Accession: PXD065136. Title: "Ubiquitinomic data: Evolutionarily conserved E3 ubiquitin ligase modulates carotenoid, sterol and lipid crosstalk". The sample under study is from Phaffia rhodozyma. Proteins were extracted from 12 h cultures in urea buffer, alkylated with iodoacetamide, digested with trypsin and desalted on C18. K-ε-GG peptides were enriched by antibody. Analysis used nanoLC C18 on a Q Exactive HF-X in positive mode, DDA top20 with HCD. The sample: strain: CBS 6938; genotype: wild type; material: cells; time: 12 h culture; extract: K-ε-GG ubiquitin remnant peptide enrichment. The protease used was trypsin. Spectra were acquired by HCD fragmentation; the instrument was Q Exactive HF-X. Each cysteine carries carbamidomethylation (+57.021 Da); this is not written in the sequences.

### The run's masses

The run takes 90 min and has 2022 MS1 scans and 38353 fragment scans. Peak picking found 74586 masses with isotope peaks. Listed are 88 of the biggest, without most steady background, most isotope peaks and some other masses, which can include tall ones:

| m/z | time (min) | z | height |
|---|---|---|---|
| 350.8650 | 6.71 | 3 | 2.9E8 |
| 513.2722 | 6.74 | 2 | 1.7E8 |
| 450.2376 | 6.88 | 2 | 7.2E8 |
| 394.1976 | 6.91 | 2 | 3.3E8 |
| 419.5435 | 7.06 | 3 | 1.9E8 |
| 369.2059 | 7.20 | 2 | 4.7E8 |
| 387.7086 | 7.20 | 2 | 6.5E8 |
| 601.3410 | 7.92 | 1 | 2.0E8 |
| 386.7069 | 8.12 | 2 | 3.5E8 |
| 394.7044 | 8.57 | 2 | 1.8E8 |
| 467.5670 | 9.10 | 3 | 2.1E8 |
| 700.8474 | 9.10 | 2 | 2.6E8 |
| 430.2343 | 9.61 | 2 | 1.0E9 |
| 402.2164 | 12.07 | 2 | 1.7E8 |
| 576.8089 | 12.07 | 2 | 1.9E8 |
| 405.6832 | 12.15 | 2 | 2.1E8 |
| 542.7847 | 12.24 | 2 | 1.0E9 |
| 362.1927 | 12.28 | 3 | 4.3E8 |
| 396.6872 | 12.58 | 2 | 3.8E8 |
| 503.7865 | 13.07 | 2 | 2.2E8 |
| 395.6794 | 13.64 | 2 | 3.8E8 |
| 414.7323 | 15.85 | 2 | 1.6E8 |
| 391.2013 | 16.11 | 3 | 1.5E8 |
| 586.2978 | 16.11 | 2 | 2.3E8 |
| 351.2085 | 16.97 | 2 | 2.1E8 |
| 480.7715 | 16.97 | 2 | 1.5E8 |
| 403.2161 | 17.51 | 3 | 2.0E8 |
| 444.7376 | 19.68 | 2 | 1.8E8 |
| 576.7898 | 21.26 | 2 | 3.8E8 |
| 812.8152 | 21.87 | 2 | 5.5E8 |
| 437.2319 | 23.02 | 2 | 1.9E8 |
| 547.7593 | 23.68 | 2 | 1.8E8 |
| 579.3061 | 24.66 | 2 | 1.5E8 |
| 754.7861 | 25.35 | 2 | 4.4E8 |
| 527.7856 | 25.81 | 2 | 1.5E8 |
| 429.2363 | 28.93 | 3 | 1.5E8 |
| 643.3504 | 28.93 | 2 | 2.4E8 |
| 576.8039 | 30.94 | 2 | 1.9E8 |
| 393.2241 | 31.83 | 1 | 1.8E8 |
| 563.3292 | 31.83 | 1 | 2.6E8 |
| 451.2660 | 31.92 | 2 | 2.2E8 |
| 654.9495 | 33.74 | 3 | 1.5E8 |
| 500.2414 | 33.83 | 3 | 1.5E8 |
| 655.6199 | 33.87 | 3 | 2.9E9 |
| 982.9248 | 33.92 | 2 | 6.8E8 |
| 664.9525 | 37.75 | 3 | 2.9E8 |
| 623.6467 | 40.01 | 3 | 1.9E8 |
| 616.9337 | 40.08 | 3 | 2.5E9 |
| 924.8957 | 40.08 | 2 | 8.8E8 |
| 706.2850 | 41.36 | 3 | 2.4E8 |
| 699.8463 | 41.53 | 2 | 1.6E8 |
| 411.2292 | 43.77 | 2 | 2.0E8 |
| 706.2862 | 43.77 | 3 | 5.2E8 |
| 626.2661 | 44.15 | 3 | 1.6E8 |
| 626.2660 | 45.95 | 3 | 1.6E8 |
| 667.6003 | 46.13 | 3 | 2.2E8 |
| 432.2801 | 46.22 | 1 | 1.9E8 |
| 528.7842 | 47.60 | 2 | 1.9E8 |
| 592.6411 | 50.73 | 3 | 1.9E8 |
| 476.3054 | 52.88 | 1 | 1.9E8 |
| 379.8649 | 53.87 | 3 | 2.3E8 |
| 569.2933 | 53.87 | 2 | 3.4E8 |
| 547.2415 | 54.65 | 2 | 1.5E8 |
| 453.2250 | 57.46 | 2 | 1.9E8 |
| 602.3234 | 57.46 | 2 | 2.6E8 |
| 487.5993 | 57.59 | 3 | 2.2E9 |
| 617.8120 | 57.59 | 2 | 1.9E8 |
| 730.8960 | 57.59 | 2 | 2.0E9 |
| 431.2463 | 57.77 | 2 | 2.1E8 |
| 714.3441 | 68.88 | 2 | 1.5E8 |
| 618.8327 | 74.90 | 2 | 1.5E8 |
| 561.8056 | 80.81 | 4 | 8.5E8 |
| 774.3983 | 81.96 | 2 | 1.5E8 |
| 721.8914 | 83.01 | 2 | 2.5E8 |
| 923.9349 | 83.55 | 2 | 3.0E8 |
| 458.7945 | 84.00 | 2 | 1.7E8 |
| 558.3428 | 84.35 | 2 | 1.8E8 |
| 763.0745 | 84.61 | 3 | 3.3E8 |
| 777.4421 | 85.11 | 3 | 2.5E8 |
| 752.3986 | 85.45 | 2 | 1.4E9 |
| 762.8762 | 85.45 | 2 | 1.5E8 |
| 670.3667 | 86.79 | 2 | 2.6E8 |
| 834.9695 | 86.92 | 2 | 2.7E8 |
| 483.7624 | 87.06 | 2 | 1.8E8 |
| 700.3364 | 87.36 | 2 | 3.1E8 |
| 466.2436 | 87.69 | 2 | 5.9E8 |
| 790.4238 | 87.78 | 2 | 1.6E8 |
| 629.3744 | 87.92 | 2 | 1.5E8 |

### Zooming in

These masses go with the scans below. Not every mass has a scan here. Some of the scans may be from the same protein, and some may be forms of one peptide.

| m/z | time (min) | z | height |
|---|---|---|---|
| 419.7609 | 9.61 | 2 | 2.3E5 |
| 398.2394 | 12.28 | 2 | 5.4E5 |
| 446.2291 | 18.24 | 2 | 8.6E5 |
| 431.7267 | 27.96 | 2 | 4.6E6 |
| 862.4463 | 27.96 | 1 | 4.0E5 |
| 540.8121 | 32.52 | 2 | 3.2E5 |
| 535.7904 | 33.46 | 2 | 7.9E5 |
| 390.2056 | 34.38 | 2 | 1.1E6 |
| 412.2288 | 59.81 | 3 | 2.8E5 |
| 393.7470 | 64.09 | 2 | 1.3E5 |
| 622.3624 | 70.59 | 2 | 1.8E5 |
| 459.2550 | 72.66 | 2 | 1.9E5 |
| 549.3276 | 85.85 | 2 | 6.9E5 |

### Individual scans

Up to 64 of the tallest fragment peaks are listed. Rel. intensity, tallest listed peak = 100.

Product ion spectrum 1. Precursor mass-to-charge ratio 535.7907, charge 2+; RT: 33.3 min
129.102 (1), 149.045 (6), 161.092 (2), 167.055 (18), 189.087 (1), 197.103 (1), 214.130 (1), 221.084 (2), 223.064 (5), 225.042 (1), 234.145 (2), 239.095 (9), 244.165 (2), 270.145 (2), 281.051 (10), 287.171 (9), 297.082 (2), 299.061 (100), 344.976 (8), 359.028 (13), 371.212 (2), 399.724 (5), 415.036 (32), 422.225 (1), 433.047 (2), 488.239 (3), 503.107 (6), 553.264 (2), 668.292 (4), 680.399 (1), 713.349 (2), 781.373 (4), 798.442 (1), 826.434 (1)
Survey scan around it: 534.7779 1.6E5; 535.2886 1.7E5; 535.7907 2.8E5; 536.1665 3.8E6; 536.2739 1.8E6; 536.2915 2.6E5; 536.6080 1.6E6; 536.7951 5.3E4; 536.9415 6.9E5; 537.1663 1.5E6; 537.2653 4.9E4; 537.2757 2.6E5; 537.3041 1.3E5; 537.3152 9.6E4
Top candidate: TSTTALYVSK (0.90)
From: Chromodomain-helicase dna-binding protein (A0A0F7SMJ3, Phaffia rhodozyma)
Fragment assignments: 234.145 (y2), 680.399 (y6), 189.087 (b2), 129.102 (y1-H2O), 161.092 (a2)

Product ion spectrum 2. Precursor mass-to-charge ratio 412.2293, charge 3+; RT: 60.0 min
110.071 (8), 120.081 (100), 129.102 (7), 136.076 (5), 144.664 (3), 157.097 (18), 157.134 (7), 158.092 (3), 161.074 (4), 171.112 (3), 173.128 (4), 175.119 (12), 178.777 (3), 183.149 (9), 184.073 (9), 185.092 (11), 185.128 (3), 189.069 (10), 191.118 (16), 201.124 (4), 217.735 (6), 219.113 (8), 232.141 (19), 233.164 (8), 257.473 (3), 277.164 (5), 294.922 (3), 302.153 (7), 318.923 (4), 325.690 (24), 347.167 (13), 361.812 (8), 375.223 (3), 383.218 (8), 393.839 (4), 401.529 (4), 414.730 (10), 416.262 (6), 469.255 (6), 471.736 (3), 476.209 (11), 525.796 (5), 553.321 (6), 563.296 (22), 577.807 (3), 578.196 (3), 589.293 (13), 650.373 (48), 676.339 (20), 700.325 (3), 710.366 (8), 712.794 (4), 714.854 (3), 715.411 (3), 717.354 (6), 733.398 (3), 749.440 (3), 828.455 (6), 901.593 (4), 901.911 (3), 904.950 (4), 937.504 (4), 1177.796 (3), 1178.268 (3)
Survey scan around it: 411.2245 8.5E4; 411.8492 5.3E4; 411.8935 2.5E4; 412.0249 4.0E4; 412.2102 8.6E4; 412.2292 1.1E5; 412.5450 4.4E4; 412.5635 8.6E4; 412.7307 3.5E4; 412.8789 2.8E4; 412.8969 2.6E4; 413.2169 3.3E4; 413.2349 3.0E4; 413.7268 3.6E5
Top candidate: SPLGMVPHQLR (0.99)
From: Ubiquitin-like modifier-activating enzyme ATG7 (A0A0F7SSC5, Phaffia rhodozyma)
Fragment assignments: 175.119 (y1), 416.262 (y3), 553.321 (y4), 277.164 (y4++), 650.373 (y5), 325.690 (y5++), 749.440 (y6), 375.223 (y6++), 937.504 (y8), 469.255 (y8++), 525.796 (y9++), 383.218 (y10+++), 185.092 (b2), 158.092 (y1-NH3), 157.097 (a2), 302.153 (internal LGM), 110.071 (Imm-H)

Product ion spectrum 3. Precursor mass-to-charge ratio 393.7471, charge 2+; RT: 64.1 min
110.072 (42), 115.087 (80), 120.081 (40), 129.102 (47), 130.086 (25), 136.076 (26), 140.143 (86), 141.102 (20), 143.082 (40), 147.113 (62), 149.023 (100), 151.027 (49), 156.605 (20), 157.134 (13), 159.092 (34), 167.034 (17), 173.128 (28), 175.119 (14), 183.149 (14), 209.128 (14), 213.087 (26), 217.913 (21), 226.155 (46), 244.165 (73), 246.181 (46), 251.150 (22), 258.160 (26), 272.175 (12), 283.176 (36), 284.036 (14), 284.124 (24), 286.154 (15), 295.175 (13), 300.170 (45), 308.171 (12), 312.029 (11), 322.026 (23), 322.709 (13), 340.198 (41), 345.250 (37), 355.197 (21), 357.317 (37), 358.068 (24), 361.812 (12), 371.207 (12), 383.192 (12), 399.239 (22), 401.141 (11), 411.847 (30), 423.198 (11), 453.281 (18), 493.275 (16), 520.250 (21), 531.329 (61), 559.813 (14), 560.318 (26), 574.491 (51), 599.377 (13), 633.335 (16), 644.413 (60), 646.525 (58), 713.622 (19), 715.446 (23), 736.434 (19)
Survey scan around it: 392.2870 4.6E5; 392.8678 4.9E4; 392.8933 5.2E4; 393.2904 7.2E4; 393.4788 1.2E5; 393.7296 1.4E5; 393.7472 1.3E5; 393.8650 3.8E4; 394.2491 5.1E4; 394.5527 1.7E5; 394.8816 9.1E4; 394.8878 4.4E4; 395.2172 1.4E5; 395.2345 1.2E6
Top candidate: AALWVVK (0.99)
From: Cysteine synthase 1 (A0A0F7SJ35, Phaffia rhodozyma)
Fragment assignments: 147.113 (y1), 246.181 (y2), 345.250 (y3), 531.329 (y4), 644.413 (y5), 322.709 (y5++), 715.446 (y6), 143.082 (b2), 129.102 (y1-H2O), 130.086 (y1-NH3), 115.087 (a2), 371.207 (internal ALW), 399.239 (internal LWV), 159.092 (Imm-W)

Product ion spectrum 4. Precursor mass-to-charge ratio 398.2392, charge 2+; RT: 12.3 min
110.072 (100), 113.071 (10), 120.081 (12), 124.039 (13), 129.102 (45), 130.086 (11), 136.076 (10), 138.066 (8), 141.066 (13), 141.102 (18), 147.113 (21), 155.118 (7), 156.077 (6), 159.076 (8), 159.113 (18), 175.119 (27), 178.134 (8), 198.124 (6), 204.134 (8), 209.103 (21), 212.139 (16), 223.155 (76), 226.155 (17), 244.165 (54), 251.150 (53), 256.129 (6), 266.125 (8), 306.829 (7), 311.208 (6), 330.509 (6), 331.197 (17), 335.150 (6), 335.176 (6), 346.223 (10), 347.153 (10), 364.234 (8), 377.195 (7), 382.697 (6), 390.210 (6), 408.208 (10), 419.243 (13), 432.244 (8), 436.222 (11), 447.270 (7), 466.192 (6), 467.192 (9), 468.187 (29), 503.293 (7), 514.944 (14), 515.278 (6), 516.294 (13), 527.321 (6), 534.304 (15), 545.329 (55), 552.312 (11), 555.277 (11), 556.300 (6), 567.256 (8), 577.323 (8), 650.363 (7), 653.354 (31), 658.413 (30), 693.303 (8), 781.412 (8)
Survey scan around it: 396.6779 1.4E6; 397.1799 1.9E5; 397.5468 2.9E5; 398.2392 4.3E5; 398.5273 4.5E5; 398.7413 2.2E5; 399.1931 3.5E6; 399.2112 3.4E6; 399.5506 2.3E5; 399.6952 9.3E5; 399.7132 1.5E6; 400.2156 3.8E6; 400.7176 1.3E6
Top candidate: HILTSPK (0.99)
From: Chromodomain-helicase dna-binding protein (A0A0F7SMJ3, Phaffia rhodozyma)
Fragment assignments: 147.113 (y1), 244.165 (y2), 331.197 (y3), 432.244 (y4), 545.329 (y5), 658.413 (y6), 251.150 (b2), 364.234 (b3), 552.312 (b5), 129.102 (y1-H2O), 130.086 (y1-NH3), 226.155 (y2-H2O), 527.321 (y5-H2O), 346.223 (b3-H2O), 447.270 (b4-H2O), 534.304 (b5-H2O), 223.155 (a2), 110.072 (Imm-H)

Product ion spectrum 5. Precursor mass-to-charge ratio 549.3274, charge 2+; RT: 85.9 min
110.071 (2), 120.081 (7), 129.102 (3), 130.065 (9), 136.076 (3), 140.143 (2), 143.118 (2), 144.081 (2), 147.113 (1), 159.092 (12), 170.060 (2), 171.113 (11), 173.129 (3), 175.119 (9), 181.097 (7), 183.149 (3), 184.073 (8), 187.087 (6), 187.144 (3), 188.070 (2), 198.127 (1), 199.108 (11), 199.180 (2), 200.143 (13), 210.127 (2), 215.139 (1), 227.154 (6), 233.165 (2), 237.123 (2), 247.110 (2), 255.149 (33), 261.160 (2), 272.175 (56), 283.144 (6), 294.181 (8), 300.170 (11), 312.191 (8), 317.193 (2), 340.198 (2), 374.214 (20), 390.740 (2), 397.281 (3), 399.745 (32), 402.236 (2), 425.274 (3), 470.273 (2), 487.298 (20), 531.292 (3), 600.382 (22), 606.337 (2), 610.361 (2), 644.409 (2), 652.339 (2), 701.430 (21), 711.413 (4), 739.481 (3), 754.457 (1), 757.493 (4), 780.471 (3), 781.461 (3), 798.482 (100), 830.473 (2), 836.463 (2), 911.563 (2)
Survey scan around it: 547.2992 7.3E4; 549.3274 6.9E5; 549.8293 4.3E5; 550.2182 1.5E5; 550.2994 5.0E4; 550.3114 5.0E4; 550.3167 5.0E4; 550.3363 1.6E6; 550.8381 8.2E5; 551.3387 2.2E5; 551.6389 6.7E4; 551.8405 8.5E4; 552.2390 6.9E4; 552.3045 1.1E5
Top candidate: WLPTLLGAAR (0.99)
From: Ubiquitin-like modifier-activating enzyme ATG7 (A0A0F7SSC5, Phaffia rhodozyma)
Fragment assignments: 175.119 (y1), 317.193 (y3), 374.214 (y4), 487.298 (y5), 600.382 (y6), 701.430 (y7), 798.482 (y8), 399.745 (y8++), 911.563 (y9), 300.170 (b2), 781.461 (b7), 470.273 (y5-NH3), 780.471 (y8-H2O), 390.740 (y8-H2O++), 272.175 (a2), 143.118 (internal LG-CO), 171.113 (internal LG), 181.097 (internal PT-H2O), 187.144 (internal TL-CO), 199.108 (internal PT), 215.139 (internal TL), 294.181 (internal LPT-H2O), 312.191 (internal LPT), 425.274 (internal LPTL), 159.092 (Imm-W)

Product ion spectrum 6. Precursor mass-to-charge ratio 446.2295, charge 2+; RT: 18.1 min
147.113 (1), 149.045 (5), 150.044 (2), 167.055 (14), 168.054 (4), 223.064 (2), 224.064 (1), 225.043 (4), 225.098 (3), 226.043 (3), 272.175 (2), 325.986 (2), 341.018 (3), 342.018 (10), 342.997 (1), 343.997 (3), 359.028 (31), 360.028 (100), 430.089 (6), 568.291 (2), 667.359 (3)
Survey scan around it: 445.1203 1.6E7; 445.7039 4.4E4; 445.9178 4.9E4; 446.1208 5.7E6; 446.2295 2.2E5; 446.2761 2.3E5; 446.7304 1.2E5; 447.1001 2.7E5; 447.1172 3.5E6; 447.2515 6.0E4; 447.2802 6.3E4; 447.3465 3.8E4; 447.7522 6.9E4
Top candidate: SHVMVYR (0.90)
From: Chromodomain-helicase dna-binding protein (A0A0F7SMJ3, Phaffia rhodozyma)
Fragment assignments: 568.291 (y4), 667.359 (y5), 225.098 (b2)

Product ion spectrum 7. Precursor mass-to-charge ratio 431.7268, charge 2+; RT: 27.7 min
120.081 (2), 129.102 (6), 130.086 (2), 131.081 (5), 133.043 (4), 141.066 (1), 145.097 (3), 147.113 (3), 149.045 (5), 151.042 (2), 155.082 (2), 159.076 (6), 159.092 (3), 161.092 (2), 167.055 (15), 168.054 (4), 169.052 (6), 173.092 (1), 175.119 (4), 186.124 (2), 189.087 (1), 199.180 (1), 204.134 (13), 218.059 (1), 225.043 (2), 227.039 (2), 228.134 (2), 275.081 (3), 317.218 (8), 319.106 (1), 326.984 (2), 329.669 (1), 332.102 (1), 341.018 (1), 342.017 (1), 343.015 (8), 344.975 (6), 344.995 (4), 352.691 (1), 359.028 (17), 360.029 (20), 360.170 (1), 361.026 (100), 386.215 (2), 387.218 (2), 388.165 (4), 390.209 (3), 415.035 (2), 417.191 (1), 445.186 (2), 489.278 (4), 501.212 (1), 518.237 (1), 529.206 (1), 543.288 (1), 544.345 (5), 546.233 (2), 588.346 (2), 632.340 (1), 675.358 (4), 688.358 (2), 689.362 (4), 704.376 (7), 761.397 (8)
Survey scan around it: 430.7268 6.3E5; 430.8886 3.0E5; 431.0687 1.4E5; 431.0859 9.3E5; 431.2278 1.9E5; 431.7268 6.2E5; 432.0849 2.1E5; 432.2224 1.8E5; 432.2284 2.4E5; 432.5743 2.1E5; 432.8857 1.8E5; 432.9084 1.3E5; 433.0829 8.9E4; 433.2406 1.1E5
Top candidate: TGCNILGK (0.99)
From: Cysteine synthase 1 (A0A0F7SJ35, Phaffia rhodozyma)
Fragment assignments: 147.113 (y1), 204.134 (y2), 317.218 (y3), 544.345 (y5), 704.376 (y6), 352.691 (y6++), 761.397 (y7), 159.076 (b2), 319.106 (b3), 546.233 (b5), 129.102 (y1-H2O), 130.086 (y1-NH3), 186.124 (y2-H2O), 141.066 (b2-H2O), 529.206 (b5-NH3), 131.081 (a2), 518.237 (a5), 133.043 (Imm-C(cam))

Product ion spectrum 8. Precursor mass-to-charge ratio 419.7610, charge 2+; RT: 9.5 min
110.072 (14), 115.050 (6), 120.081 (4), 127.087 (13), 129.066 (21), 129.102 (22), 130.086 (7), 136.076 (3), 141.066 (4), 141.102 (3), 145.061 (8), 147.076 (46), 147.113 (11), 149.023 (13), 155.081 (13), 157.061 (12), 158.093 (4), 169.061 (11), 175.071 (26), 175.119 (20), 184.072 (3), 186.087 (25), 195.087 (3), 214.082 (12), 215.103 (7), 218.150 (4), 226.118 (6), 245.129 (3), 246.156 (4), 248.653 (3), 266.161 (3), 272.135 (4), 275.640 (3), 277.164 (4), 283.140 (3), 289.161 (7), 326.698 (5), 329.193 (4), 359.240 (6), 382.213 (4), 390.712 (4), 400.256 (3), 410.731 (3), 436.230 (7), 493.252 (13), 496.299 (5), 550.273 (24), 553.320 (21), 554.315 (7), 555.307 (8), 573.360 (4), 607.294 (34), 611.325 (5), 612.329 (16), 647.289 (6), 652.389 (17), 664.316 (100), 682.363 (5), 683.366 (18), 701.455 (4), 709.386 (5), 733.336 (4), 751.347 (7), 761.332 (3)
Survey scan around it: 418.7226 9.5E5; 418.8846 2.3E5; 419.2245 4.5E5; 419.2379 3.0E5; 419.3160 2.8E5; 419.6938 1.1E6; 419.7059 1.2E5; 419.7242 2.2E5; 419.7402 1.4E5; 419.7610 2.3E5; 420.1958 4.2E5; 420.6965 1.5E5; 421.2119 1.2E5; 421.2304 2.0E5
Top candidate: HKLEIAK (0.90)
From: Ubiquitin-like modifier-activating enzyme ATG7 (A0A0F7SSC5, Phaffia rhodozyma)
Fragment assignments: 147.113 (y1), 218.150 (y2), 573.360 (y5), 701.455 (y6), 266.161 (b2), 129.102 (y1-H2O), 130.086 (y1-NH3), 110.072 (Imm-H)
Probable second peptide in the scan: SSGGGGFNR/2 at m/z 419.69, with 175.071 (b2), 175.119 (y1), 289.161 (y2), 436.230 (y3), 493.252 (y4), 550.273 (y5), 607.294 (y6), 664.316 (y7), 751.347 (y8)

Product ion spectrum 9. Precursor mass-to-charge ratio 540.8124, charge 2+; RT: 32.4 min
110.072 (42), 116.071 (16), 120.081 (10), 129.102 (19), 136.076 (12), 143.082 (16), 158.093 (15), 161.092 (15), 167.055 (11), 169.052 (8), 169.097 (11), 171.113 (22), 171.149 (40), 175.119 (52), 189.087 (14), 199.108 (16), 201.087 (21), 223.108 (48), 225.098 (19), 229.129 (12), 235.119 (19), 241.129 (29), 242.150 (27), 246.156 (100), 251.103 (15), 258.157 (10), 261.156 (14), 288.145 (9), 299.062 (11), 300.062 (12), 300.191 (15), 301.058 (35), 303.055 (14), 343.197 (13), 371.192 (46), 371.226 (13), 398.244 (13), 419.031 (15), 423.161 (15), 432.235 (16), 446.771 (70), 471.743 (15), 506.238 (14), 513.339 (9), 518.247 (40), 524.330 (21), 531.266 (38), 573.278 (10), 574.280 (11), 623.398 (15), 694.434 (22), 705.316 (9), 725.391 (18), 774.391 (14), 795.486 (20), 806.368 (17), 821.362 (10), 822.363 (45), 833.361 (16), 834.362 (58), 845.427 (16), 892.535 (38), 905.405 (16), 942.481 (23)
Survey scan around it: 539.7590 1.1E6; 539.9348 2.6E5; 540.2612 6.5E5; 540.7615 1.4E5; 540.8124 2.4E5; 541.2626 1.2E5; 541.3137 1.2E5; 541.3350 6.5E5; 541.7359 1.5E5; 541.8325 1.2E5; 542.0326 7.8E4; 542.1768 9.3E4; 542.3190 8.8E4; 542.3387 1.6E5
Top candidate: STPTAVHLVR (0.99)
From: Chromodomain-helicase dna-binding protein (A0A0F7SMJ3, Phaffia rhodozyma)
Fragment assignments: 175.119 (y1), 524.330 (y4), 623.398 (y5), 694.434 (y6), 795.486 (y7), 398.244 (y7++), 892.535 (y8), 446.771 (y8++), 189.087 (b2), 158.093 (y1-NH3), 161.092 (a2), 371.192 (internal TPTA), 110.072 (Imm-H)

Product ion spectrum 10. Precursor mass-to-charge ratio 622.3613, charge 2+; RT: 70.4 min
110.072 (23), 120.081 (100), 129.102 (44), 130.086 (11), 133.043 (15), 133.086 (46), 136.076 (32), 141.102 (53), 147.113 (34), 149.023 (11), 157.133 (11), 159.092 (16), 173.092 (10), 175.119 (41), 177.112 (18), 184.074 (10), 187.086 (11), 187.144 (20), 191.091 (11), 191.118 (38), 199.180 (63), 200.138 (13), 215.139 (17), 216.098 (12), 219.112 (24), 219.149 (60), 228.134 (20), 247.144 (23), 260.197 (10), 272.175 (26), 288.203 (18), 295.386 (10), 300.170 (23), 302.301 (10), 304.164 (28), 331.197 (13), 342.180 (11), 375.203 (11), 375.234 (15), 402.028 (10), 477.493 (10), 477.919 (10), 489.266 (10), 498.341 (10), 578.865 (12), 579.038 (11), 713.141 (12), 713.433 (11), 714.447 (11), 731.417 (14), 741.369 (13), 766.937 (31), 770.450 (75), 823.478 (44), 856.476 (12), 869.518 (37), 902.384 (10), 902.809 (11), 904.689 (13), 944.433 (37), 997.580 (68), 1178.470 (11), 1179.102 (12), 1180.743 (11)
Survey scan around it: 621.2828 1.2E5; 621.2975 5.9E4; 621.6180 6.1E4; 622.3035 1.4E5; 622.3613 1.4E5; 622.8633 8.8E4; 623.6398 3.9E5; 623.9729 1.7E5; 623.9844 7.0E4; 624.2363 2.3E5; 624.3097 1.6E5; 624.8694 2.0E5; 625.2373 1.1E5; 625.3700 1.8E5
Top candidate: FVGAVGNTPLIR (0.99)
From: Cysteine synthase 1 (A0A0F7SJ35, Phaffia rhodozyma)
Fragment assignments: 175.119 (y1), 288.203 (y2), 498.341 (y4), 713.433 (y6), 770.450 (y7), 869.518 (y8), 997.580 (y10), 247.144 (b2), 304.164 (b3), 375.203 (b4), 219.149 (a2), 228.134 (internal VGA), 342.180 (internal AVGN), 120.081 (Imm-F)

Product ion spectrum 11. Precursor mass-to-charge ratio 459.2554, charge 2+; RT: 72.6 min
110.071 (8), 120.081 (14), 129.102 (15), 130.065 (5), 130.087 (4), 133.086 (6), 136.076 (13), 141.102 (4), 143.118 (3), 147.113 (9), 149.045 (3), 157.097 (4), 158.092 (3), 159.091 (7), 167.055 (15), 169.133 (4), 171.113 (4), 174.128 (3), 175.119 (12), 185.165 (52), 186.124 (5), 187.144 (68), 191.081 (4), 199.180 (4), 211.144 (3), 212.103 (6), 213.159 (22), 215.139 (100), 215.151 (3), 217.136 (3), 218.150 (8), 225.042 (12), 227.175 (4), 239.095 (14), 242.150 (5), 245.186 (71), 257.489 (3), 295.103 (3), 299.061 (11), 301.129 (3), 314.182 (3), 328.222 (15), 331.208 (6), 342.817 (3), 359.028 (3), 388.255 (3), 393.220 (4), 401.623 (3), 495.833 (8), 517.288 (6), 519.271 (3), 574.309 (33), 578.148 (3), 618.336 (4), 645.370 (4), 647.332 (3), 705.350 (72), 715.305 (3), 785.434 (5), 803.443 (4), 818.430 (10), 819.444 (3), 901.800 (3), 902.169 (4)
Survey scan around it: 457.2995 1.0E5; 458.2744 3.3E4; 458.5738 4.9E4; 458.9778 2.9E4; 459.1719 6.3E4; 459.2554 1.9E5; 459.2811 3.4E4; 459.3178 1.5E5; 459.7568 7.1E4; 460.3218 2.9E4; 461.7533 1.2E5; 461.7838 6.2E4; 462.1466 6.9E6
Top candidate: VLMGWGVR (0.99)
From: Ubiquitin-like modifier-activating enzyme ATG7 (A0A0F7SSC5, Phaffia rhodozyma)
Fragment assignments: 175.119 (y1), 331.208 (y3), 517.288 (y4), 574.309 (y5), 705.350 (y6), 818.430 (y7), 213.159 (b2), 158.092 (y1-NH3), 314.182 (y3-NH3), 185.165 (a2), 301.129 (internal GWG), 159.091 (Imm-W)

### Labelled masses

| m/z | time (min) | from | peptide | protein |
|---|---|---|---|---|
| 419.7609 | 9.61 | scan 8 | HKLEIAK | Ubiquitin-like modifier-activating enzyme ATG7 (A0A0F7SSC5) |
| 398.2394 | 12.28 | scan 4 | HILTSPK | Chromodomain-helicase dna-binding protein (A0A0F7SMJ3) |
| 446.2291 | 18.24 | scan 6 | SHVMVYR | Chromodomain-helicase dna-binding protein (A0A0F7SMJ3) |
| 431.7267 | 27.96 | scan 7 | TGCNILGK | Cysteine synthase 1 (A0A0F7SJ35) |
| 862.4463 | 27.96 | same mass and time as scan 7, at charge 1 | TGCNILGK | Cysteine synthase 1 (A0A0F7SJ35) |
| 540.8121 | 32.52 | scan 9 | STPTAVHLVR | Chromodomain-helicase dna-binding protein (A0A0F7SMJ3) |
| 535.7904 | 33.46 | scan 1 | TSTTALYVSK | Chromodomain-helicase dna-binding protein (A0A0F7SMJ3) |
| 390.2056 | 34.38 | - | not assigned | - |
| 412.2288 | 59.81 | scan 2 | SPLGMVPHQLR | Ubiquitin-like modifier-activating enzyme ATG7 (A0A0F7SSC5) |
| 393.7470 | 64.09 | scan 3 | AALWVVK | Cysteine synthase 1 (A0A0F7SJ35) |
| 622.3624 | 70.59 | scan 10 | FVGAVGNTPLIR | Cysteine synthase 1 (A0A0F7SJ35) |
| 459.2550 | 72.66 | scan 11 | VLMGWGVR | Ubiquitin-like modifier-activating enzyme ATG7 (A0A0F7SSC5) |
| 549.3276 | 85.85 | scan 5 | WLPTLLGAAR | Ubiquitin-like modifier-activating enzyme ATG7 (A0A0F7SSC5) |

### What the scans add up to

- Scans 1, 4, 6 and 9: 4 peptides of Chromodomain-helicase dna-binding protein (A0A0F7SMJ3, Phaffia rhodozyma). These scans cover residues 227-236, 380-386, 926-932 and 1328-1337 of its 1550 residues.
- Scans 2, 5, 8 and 11: 4 peptides of Ubiquitin-like modifier-activating enzyme ATG7 (A0A0F7SSC5, Phaffia rhodozyma). These scans cover residues 24-30, 375-382, 482-491 and 603-613 of its 690 residues.
- Scans 3, 7 and 10: 3 peptides of Cysteine synthase 1 (A0A0F7SJ35, Phaffia rhodozyma). These scans cover residues 34-45, 53-60 and 74-80 of its 370 residues.